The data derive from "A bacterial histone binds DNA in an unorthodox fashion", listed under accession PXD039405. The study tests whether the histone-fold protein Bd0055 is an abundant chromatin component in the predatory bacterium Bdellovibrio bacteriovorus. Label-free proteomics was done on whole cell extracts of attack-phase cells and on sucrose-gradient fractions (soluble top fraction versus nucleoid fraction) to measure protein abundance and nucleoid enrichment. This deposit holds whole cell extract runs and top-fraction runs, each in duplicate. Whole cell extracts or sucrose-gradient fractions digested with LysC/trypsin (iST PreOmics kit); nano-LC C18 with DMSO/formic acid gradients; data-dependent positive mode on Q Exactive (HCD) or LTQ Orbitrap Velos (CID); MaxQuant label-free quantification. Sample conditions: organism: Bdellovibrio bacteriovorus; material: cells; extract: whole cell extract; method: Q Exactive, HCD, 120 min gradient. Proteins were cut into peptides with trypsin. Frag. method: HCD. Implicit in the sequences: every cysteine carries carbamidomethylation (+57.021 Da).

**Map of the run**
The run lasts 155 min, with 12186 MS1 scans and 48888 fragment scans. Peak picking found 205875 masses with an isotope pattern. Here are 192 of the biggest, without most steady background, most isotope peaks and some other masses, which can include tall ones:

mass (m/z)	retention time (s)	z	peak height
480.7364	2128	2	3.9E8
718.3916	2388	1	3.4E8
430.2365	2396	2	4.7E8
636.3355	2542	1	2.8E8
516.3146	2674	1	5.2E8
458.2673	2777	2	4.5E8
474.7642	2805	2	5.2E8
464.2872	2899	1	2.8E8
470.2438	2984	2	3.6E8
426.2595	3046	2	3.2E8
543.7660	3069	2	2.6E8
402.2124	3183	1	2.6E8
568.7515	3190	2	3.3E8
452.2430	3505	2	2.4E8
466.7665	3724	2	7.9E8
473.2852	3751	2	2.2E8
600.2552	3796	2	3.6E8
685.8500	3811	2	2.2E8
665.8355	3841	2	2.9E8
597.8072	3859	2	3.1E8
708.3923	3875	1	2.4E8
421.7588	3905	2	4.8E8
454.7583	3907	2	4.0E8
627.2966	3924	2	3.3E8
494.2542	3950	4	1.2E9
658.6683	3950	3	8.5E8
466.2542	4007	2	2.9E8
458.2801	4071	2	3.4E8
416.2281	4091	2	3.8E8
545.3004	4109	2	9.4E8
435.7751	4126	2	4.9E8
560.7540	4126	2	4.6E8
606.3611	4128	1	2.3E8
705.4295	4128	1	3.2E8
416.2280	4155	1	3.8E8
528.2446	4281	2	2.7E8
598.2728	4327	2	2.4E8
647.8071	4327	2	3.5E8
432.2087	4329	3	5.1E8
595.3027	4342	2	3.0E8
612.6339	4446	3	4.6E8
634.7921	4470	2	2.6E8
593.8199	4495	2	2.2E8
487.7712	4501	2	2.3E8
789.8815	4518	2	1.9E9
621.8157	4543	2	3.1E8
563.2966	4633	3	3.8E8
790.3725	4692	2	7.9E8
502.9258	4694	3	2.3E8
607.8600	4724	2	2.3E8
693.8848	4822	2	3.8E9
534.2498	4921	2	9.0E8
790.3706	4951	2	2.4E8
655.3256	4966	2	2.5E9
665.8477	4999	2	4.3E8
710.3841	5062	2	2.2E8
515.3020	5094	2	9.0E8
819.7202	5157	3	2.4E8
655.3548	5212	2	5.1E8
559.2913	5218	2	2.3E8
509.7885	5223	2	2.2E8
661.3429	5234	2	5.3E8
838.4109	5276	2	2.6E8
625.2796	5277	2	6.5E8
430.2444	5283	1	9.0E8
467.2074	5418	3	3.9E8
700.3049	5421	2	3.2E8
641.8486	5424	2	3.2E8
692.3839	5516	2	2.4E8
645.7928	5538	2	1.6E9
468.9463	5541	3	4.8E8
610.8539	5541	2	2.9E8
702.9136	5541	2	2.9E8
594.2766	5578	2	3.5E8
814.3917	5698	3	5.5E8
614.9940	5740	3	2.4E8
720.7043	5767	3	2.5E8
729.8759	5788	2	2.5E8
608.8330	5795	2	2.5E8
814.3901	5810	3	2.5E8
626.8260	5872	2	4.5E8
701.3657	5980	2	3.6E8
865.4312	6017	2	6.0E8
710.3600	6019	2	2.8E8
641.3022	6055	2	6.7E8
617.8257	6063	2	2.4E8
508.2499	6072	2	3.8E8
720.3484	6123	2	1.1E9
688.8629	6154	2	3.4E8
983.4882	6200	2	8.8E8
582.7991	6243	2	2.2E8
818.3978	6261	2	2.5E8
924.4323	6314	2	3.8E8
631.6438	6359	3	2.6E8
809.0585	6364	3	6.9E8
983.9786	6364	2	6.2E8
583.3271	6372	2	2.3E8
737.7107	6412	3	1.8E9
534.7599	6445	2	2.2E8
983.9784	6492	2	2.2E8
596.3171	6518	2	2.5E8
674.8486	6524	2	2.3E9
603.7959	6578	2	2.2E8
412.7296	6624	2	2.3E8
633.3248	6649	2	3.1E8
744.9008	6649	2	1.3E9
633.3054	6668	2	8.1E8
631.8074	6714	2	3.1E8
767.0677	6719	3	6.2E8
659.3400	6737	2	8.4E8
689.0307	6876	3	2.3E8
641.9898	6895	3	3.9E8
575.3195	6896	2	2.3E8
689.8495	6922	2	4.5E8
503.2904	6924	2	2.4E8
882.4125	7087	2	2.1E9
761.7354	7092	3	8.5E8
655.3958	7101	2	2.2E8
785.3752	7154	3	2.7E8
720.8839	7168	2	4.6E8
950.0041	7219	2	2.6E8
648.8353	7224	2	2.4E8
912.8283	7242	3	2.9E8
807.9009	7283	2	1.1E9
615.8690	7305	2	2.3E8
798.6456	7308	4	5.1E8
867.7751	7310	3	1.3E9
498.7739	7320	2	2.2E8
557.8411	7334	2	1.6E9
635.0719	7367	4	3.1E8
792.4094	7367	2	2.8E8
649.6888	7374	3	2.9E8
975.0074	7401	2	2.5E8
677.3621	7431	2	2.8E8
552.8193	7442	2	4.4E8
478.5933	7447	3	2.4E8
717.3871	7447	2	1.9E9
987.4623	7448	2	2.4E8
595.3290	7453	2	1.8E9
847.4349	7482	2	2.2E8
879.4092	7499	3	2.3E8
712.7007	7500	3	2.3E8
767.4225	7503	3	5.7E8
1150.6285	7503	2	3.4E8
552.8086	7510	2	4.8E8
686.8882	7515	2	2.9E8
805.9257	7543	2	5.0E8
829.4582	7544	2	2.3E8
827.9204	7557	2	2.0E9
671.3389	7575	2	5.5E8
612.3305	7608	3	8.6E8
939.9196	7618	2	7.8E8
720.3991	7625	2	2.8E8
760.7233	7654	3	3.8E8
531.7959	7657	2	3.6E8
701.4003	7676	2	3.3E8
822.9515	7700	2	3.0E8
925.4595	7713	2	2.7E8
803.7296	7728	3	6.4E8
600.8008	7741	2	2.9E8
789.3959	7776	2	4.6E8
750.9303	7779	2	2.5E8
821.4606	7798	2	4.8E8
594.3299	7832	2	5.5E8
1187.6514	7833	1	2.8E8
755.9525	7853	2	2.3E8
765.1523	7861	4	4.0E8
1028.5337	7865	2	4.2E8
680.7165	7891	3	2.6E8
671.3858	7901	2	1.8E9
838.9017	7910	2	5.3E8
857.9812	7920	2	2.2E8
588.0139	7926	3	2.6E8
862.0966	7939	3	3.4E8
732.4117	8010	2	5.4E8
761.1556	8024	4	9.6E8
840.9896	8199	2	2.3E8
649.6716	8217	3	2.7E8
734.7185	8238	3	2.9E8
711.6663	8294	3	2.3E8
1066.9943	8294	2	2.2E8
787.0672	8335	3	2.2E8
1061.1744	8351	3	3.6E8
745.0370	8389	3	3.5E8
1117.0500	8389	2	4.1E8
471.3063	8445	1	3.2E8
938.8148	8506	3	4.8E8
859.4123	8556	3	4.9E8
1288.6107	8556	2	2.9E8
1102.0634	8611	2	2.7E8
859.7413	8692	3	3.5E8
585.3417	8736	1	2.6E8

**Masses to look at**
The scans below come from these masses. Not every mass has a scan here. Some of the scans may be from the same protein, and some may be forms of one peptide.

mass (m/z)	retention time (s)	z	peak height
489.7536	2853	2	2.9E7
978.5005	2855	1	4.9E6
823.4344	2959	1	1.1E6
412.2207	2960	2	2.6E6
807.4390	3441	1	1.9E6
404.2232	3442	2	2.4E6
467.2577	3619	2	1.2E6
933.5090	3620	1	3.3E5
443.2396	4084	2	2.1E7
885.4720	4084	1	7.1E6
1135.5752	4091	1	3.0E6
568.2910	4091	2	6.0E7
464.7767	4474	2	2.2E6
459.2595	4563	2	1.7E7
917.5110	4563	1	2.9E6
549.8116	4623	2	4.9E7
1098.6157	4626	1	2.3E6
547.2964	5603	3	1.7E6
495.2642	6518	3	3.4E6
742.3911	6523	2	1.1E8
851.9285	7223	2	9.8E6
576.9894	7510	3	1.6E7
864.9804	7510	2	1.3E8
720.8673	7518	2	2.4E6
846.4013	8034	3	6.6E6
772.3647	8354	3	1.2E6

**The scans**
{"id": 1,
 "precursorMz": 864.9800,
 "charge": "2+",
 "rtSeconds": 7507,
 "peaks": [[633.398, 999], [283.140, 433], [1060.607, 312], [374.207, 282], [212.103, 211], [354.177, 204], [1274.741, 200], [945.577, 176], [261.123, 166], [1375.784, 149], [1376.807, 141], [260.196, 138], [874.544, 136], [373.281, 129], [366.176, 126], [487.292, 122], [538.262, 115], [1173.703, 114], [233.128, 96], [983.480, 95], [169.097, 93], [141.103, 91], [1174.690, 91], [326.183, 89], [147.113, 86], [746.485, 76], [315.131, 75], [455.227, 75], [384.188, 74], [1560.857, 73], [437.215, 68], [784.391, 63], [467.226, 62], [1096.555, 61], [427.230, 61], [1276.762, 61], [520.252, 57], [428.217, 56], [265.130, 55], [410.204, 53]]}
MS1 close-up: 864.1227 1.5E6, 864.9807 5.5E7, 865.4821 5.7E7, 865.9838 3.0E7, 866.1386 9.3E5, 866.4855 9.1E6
Shortlist: {"APNATTIDAGAIPYLLK": "secure, 99%"}
From: Protein translocase subunit SecD (secD, Q6MKZ2)
Fragment annotation: 633.398 (y5); 283.140 (b3); 1060.607 (y10); 374.207 (internal IPY); 212.103 (internal PN); 354.177 (b4); 1274.741 (y12); 945.577 (y9); 261.123 (internal PY); 1375.784 (y13); 260.196 (y2); 874.544 (y8); 373.281 (y3); 487.292 (internal IPYL); 538.262 (b6-H2O); 1173.703 (y11); 233.128 (internal PY-CO); 983.480 (b11); 169.097 (b2); 141.103 (a2); 326.183 (a4); 147.113 (y1); 746.485 (y6); 315.131 (internal DAGA); 455.227 (b5); 384.188 (internal PNAT); 1560.857 (y15); 437.215 (b5-H2O); 784.391 (b8); 1096.555 (b12); 427.230 (a5); 265.130 (b3-H2O)

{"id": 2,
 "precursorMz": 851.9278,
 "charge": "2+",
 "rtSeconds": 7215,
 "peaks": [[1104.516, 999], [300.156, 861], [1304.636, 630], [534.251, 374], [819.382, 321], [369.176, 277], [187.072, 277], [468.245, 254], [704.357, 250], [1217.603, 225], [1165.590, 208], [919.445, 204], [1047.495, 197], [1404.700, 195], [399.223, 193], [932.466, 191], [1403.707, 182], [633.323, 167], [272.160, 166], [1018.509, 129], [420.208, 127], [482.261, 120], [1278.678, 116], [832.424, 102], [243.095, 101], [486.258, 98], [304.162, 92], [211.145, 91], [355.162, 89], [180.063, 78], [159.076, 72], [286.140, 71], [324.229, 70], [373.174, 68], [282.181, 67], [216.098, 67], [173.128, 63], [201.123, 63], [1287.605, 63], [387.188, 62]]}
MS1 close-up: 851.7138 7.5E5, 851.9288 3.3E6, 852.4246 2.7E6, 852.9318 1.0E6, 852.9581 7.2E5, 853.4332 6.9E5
Shortlist: no reliable match

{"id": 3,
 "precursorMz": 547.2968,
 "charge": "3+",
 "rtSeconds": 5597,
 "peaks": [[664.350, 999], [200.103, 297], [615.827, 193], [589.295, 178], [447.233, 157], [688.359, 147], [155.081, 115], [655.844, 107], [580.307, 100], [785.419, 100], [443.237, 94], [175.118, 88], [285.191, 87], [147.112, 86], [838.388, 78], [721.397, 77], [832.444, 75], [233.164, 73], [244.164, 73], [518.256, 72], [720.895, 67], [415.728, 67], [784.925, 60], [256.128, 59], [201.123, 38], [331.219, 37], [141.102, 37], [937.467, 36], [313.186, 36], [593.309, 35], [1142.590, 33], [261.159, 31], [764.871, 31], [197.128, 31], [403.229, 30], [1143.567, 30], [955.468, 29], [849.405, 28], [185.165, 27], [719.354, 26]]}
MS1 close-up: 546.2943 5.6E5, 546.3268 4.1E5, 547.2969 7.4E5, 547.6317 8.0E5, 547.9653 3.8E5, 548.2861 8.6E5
Shortlist: {"AGALPASLEQLEERR": "secure, 99%"}
From: Protein translocase subunit SecD (secD, Q6MKZ2)
Fragment annotation: 664.350 (y11(2+)); 200.103 (b3); 615.827 (y10(2+)); 589.295 (y4); 655.844 (y11-NH3(2+)); 580.307 (y9(2+)); 443.237 (y3-NH3); 175.118 (y1); 285.191 (a4); 721.397 (y12(2+) isotope); 720.895 (y12(2+)); 415.728 (y6(2+)); 784.925 (y14(2+)); 256.128 (internal PAS); 201.123 (internal SL); 331.219 (y2); 313.186 (b4); 1142.590 (y9-NH3)
Probable co-eluting peptide: AGEHGLGFSVVADEVR, charge 3, m/z 548.28; its peaks: 403.229 (y3); 518.256 (y4); 688.359 (y6); 955.468 (b10)

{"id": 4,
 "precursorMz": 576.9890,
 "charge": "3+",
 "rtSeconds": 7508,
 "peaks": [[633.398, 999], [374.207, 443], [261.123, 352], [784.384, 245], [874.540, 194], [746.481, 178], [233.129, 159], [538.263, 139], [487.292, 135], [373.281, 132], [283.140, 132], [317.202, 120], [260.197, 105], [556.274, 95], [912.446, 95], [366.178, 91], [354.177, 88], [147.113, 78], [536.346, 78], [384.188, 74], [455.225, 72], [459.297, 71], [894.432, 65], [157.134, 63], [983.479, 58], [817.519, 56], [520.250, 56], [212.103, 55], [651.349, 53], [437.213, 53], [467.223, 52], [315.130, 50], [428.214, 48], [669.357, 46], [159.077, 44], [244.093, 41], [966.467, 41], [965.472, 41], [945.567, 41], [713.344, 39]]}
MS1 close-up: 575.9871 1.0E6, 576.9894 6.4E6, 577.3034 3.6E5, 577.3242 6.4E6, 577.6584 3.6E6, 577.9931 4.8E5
The same neutral mass as scan 1, at another charge and at about the same time. Shared peaks include that scan's b8, b11, y1, y2, y3, y5, y6 and y8.
Shortlist: {"APNATTIDAGAIPYLLK": "secure, 98%"}
From: Protein translocase subunit SecD (secD, Q6MKZ2)
Fragment annotation: 633.398 (y5); 374.207 (internal IPY); 261.123 (internal PY); 784.384 (b8); 874.540 (y8); 746.481 (y6); 233.129 (internal PY-CO); 538.263 (b6-H2O); 487.292 (internal IPYL); 373.281 (y3); 283.140 (b3); 317.202 (y5(2+)); 260.197 (y2); 556.274 (b6); 912.446 (b10); 354.177 (b4); 147.113 (y1); 536.346 (y4); 384.188 (internal PNAT); 455.225 (b5); 894.432 (b10-H2O); 983.479 (b11); 817.519 (y7); 212.103 (internal PN); 651.349 (b7-H2O); 437.213 (b5-H2O); 315.130 (internal DAGA); 669.357 (b7); 244.093 (internal DAG); 966.467 (b11-H2O isotope); 965.472 (b11-H2O)

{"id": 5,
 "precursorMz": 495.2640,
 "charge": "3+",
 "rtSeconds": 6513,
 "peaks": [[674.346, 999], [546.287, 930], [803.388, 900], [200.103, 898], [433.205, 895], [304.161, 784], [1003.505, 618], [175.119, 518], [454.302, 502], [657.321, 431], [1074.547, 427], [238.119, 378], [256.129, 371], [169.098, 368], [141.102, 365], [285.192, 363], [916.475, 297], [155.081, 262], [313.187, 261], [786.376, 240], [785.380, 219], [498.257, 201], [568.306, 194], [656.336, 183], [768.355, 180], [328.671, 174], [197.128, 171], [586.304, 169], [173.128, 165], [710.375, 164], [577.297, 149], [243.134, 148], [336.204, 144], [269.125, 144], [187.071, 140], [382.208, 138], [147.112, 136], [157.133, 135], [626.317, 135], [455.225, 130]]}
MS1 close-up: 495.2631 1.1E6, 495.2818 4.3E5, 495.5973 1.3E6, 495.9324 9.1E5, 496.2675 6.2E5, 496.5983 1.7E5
Against scan 3, the neutral mass is about 156.10 Da lighter. Shared peaks include scan 3's b3, b4 and y1. Shifted by that mass, divided by the ion's charge: scan 3's y4 to 433.205 (y3 here), y11(2+) to 586.304 (y10(2+) here).
Shortlist: {"AGALPASLEQLEER": "secure, 99%"}
From: Protein translocase subunit SecD (secD, Q6MKZ2)
Fragment annotation: 674.346 (y5); 546.287 (y4); 803.388 (y6); 200.103 (b3); 433.205 (y3); 304.161 (y2); 1003.505 (y8); 175.119 (y1); 657.321 (y5-NH3); 1074.547 (y9); 238.119 (internal PAS-H2O); 256.129 (internal PAS); 169.098 (internal PA); 141.102 (internal PA-CO); 285.192 (a4); 916.475 (y7); 313.187 (b4); 785.380 (y6-H2O); 498.257 (internal PASLE); 568.306 (b7); 656.336 (y5-H2O); 328.671 (y5-H2O(2+)); 586.304 (y10(2+)); 577.297 (y10-H2O(2+)); 243.134 (internal LE); 626.317 (internal PASLEQ)

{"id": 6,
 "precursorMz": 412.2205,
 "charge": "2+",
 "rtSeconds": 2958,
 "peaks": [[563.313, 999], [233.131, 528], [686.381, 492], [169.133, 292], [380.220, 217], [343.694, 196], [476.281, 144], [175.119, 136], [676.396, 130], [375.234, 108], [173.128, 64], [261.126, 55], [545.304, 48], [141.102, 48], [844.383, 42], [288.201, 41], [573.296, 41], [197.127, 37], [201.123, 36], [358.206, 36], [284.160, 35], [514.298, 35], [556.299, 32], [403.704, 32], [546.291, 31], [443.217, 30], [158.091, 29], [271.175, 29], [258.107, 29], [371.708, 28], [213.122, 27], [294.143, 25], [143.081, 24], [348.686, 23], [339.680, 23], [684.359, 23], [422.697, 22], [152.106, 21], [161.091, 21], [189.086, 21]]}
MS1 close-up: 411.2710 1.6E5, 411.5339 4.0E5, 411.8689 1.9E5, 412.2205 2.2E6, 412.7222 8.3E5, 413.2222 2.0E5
Shortlist: {"M[Oxidation]ISTSLR": "secure, 99%"}
From: Protein translocase subunit SecD (secD, Q6MKZ2)
Fragment annotation: 563.313 (y5); 233.131 (a2); 380.220 (precursor-CH4SO(2+)); 476.281 (y4); 175.119 (y1); 676.396 (y6); 375.234 (y3); 173.128 (internal IS-CO); 261.126 (b2); 545.304 (y5-H2O); 288.201 (y2); 197.127 (b2-CH4SO); 201.123 (internal IS); 358.206 (y3-NH3); 284.160 (b3-CH4SO); 403.704 (precursor-NH3(2+)); 546.291 (y5-NH3); 158.091 (y1-NH3); 271.175 (y2-NH3)
Probable co-eluting peptide: STTVCQLHMR, charge 3, m/z 411.53; its peaks: 189.086 (b2); 443.217 (y3); 556.299 (y4); 684.359 (y5); 844.383 (y6)

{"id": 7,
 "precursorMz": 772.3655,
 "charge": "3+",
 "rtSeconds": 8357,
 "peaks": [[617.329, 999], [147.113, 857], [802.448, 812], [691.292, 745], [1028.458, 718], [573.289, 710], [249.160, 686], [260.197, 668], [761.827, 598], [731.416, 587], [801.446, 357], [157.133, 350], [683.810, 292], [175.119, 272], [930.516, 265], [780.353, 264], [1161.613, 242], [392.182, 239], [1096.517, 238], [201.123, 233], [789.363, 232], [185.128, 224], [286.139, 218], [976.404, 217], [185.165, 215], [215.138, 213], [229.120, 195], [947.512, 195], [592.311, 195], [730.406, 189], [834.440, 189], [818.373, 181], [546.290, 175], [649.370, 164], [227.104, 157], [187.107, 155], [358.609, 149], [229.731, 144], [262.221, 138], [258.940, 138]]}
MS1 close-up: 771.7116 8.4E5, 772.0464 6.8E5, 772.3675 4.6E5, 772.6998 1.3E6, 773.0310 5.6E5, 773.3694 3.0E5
Shortlist: unassigned

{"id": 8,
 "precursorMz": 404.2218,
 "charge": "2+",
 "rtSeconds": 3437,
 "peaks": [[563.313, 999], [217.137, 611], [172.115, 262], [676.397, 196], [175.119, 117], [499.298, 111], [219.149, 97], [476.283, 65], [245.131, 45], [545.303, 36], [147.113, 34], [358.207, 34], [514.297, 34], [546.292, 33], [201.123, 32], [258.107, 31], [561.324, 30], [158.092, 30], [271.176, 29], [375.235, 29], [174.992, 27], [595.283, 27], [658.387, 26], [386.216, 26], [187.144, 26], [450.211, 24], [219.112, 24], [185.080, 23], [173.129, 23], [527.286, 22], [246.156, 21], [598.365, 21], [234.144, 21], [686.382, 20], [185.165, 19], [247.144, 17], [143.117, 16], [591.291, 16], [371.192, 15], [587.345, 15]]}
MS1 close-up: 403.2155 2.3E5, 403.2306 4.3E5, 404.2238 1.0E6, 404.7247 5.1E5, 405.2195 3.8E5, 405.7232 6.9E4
Relative to scan 6, the neutral mass is about 16.00 Da lighter. Recurring here: scan 6's y1, y3, y4, y5 and y6. Shifted by that mass: that scan's b2 to 245.131.
Shortlist: {"MISTSLR": "secure, 99%"}
From: Protein translocase subunit SecD (secD, Q6MKZ2)
Fragment annotation: 563.313 (y5); 217.137 (a2); 676.397 (y6); 175.119 (y1); 476.283 (y4); 245.131 (b2); 545.303 (y5-H2O); 358.207 (y3-NH3); 546.292 (y5-NH3); 201.123 (internal IS); 158.092 (y1-NH3); 271.176 (y2-NH3); 375.235 (y3); 658.387 (y6-H2O); 173.129 (internal IS-CO)

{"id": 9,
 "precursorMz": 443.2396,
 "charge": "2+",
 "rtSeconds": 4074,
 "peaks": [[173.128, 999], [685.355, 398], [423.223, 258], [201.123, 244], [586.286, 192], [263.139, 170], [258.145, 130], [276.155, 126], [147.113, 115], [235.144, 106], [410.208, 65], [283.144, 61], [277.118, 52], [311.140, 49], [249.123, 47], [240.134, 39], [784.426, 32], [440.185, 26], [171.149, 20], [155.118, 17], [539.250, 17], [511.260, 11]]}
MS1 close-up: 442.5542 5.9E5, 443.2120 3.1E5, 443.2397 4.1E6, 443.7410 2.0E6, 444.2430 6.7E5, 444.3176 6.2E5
Shortlist: {"TVVYFEK": "secure, 99%"}
From: Protein translocase subunit SecD (secD, Q6MKZ2)
Fragment annotation: 173.128 (a2); 685.355 (y5); 423.223 (y3); 201.123 (b2); 586.286 (y4); 263.139 (internal VY); 258.145 (y2-H2O); 276.155 (y2); 147.113 (y1); 235.144 (internal VY-CO); 410.208 (internal VYF); 283.144 (internal YF-CO); 277.118 (internal FE); 311.140 (internal YF); 249.123 (internal FE-CO); 784.426 (y6); 440.185 (internal YFE); 539.250 (internal VYFE)

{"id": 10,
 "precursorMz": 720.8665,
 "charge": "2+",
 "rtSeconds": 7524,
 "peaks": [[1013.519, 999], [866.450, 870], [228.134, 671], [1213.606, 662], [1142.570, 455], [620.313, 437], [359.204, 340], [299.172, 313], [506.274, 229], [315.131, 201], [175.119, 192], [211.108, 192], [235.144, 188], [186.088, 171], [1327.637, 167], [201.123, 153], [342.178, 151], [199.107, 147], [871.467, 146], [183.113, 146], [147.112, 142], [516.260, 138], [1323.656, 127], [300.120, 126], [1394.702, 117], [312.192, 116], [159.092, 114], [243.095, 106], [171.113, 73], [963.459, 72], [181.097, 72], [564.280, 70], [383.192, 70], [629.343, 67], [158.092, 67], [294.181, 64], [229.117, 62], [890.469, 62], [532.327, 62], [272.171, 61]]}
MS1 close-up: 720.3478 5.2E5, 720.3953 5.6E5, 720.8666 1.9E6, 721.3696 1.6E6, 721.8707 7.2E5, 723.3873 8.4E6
Shortlist: {"INAEFFVNFPSR": "secure, 99%"}
From: Phosphate transport system permease protein PstA (pstA, Q6MMH1)
Fragment annotation: 1013.519 (y8); 866.450 (y7); 228.134 (b2); 1213.606 (y10); 1142.570 (y9); 620.313 (y5); 359.204 (y3); 299.172 (b3); 506.274 (y4); 315.131 (internal NAE); 175.119 (y1); 211.108 (b2-NH3); 186.088 (internal NA); 1327.637 (y11); 342.178 (y3-NH3); 158.092 (y1-NH3)

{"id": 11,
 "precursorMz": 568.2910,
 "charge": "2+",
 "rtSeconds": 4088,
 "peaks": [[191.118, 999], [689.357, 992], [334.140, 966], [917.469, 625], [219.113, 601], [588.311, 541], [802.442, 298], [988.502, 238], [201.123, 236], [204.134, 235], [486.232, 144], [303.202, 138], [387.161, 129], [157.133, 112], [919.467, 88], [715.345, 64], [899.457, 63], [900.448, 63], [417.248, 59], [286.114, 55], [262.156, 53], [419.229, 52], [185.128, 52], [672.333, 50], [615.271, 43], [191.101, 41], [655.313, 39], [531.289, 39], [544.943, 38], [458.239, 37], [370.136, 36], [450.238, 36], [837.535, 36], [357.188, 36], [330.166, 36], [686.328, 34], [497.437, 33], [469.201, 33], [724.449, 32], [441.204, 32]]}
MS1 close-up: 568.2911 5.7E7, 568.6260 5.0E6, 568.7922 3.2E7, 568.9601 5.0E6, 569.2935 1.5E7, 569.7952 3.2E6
Shortlist: {"FADLTGNNVGK": "secure, 99%"}
From: Protein translocase subunit SecD (secD, Q6MKZ2)
Fragment annotation: 191.118 (a2); 689.357 (y7); 334.140 (b3); 917.469 (y9); 219.113 (b2); 588.311 (y6); 802.442 (y8); 988.502 (y10); 204.134 (y2); 303.202 (y3); 387.161 (internal TGNN); 899.457 (y9-H2O); 900.448 (y9-NH3); 417.248 (y4); 286.114 (internal GNN); 672.333 (y7-NH3); 531.289 (y5); 450.238 (y9-H2O(2+)); 330.166 (internal DLT)

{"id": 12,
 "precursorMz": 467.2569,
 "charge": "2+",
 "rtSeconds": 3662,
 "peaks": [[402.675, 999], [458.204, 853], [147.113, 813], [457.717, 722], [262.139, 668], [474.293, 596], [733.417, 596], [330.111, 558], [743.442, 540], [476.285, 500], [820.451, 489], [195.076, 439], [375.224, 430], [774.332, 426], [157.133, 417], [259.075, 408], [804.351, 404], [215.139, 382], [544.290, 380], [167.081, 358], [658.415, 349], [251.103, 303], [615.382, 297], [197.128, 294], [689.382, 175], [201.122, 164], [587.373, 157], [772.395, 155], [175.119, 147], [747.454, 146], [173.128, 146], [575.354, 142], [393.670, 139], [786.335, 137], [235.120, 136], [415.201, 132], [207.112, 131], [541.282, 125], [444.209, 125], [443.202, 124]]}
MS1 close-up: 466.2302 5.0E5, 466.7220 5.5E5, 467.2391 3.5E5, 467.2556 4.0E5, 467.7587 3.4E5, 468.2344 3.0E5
Shortlist: {"QM[Oxidation]AIVLDK": "secure, 99%"}
From: Protein translocase subunit SecD (secD, Q6MKZ2)
Fragment annotation: 147.113 (y1); 262.139 (y2); 474.293 (y4); 330.111 (b3-NH3); 375.224 (y3); 259.075 (b2-NH3); 658.415 (y6); 587.373 (y5); 541.282 (b5-H2O); 443.202 (b4-NH3)

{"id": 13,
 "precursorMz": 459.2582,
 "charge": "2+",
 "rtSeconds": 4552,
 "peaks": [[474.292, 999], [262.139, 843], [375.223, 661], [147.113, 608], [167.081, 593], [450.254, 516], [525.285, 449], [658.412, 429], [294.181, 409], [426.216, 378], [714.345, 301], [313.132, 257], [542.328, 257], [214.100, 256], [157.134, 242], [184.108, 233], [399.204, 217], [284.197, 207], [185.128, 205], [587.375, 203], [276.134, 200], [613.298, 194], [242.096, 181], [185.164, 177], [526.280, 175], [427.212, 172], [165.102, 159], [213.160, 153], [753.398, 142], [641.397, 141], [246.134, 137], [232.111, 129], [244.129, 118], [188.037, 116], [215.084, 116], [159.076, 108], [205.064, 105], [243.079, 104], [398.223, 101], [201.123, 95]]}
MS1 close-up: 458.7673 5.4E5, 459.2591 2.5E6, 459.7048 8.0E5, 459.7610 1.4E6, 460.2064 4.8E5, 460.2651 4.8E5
Compared with scan 12, the neutral mass is about 16.00 Da lighter. Recurring here: scan 12's y1, y2, y3, y4, y5 and y6.
Shortlist: {"QMAIVLDK": "secure, 99%"}
From: Protein translocase subunit SecD (secD, Q6MKZ2)
Fragment annotation: 474.292 (y4); 262.139 (y2); 375.223 (y3); 147.113 (y1); 450.254 (precursor-H2O(2+)); 525.285 (b5-H2O); 658.412 (y6); 426.216 (b4-H2O); 313.132 (b3-H2O); 157.134 (internal AI-CO); 284.197 (internal AIV); 185.128 (internal AI); 587.375 (y5); 242.096 (b2-H2O); 185.164 (internal IV-CO); 213.160 (internal IV); 753.398 (b7-H2O); 232.111 (a2); 244.129 (y2-H2O); 243.079 (b2-NH3)

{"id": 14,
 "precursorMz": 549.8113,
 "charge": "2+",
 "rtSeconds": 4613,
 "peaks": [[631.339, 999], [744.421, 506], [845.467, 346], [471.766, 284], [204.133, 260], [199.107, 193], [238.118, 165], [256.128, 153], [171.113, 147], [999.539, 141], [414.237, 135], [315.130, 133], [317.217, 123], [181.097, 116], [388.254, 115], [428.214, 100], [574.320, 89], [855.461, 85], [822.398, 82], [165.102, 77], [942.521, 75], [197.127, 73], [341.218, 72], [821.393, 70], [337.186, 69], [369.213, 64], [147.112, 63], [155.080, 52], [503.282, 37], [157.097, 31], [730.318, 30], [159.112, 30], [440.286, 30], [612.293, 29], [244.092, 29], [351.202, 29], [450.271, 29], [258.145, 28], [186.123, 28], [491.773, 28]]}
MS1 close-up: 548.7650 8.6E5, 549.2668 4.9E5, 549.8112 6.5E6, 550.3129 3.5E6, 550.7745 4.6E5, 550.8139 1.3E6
Shortlist: {"VGPTLGADAIGK": "secure, 99%"}
From: Protein translocase subunit SecD (secD, Q6MKZ2)
Fragment annotation: 631.339 (y7); 744.421 (y8); 845.467 (y9); 471.766 (y10(2+)); 204.133 (y2); 199.107 (internal PT); 238.118 (internal GPT-H2O); 256.128 (internal GPT); 171.113 (internal LG); 999.539 (y11); 414.237 (y9-H2O(2+)); 315.130 (internal GADA); 317.217 (y3); 181.097 (internal PT-H2O); 388.254 (y4); 574.320 (y6); 942.521 (y10); 337.186 (b4-H2O); 369.213 (internal GPTL); 147.112 (y1); 155.080 (internal GP); 503.282 (y5); 157.097 (b2); 244.092 (internal GAD); 450.271 (b5-H2O); 186.123 (y2-H2O)

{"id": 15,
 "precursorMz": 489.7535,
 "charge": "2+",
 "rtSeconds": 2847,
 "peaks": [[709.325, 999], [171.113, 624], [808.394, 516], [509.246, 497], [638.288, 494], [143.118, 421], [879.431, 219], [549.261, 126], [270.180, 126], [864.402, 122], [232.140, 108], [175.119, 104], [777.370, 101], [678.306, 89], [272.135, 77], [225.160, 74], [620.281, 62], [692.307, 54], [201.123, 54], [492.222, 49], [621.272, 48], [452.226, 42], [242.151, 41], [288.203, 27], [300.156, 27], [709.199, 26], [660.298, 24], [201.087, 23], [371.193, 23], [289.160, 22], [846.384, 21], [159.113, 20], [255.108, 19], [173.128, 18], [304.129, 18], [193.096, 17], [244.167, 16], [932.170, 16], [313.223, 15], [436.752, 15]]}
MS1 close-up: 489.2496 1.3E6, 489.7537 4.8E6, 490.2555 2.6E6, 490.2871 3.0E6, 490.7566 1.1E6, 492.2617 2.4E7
Shortlist: {"VAVAEGYNR": "secure, 99%"}
From: Protein translocase subunit SecD (secD, Q6MKZ2)
Fragment annotation: 709.325 (y6); 171.113 (b2); 808.394 (y7); 509.246 (y4); 638.288 (y5); 143.118 (a2); 879.431 (y8); 270.180 (b3); 175.119 (y1); 272.135 (y2-NH3); 620.281 (y5-H2O); 492.222 (y4-NH3); 452.226 (y3); 242.151 (internal AVA); 300.156 (internal VAE); 201.087 (internal AE); 371.193 (internal AVAE); 289.160 (y2)

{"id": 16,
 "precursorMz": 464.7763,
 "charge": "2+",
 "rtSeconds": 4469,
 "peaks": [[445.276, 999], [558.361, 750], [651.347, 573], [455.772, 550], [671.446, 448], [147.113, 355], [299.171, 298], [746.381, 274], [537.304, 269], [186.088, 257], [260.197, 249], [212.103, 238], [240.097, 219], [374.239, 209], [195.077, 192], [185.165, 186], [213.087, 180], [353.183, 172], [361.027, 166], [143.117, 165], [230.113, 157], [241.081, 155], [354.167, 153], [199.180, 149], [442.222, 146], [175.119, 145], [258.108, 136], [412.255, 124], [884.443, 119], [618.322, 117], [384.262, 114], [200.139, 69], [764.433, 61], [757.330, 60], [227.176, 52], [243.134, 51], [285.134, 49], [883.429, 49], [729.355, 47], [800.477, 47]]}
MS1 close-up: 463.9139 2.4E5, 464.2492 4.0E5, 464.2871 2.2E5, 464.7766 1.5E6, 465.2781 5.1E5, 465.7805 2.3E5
Shortlist: {"QELLANIK": "secure, 99%"}
From: Phosphate transport system permease protein PstA (pstA, Q6MMH1)
Fragment annotation: 445.276 (y4); 558.361 (y5); 651.347 (b6-H2O); 455.772 (precursor-H2O(2+)); 671.446 (y6); 147.113 (y1); 299.171 (internal LAN); 537.304 (b5-H2O); 186.088 (internal AN); 260.197 (y2); 240.097 (b2-H2O); 374.239 (y3); 353.183 (b3-H2O); 230.113 (a2); 241.081 (b2-NH3); 354.167 (b3-NH3); 199.180 (internal LL-CO); 258.108 (b2); 412.255 (internal LLAN); 764.433 (b7-H2O); 227.176 (internal LL); 243.134 (internal EL)

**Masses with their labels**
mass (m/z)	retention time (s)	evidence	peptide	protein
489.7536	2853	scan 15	VAVAEGYNR	secD
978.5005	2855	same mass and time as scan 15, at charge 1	VAVAEGYNR	secD
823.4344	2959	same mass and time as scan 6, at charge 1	M[Oxidation]ISTSLR	secD
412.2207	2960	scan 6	M[Oxidation]ISTSLR	secD
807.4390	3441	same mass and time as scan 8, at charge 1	MISTSLR	secD
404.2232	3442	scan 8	MISTSLR	secD
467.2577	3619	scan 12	QM[Oxidation]AIVLDK	secD
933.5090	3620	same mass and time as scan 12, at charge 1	QM[Oxidation]AIVLDK	secD
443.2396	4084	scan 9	TVVYFEK	secD
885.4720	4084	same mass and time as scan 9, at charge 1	TVVYFEK	secD
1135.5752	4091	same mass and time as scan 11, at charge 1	FADLTGNNVGK	secD
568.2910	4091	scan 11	FADLTGNNVGK	secD
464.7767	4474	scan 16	QELLANIK	pstA
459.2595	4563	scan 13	QMAIVLDK	secD
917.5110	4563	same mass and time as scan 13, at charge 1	QMAIVLDK	secD
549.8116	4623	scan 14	VGPTLGADAIGK	secD
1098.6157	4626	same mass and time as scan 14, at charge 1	VGPTLGADAIGK	secD
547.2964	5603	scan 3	AGALPASLEQLEERR	secD
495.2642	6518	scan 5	AGALPASLEQLEER	secD
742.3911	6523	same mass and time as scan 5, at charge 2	AGALPASLEQLEER	secD
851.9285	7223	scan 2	unassigned	-
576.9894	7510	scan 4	APNATTIDAGAIPYLLK	secD
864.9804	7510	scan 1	APNATTIDAGAIPYLLK	secD
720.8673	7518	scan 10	INAEFFVNFPSR	pstA
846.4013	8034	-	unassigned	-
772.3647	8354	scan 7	unassigned	-

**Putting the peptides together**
- Scans 1, 3, 4, 5, 6, 8, 9, 11, 12, 13, 14 and 15: 9 peptides of Protein translocase subunit SecD (secD, Q6MKZ2). These scans cover residues 255-278, 315-333, 369-402 and 489-497 of its 564 residues.
- Scans 10 and 16: 2 peptides of Phosphate transport system permease protein PstA (pstA, Q6MMH1). These scans cover residues 5-12 and 51-62 of its 305 residues.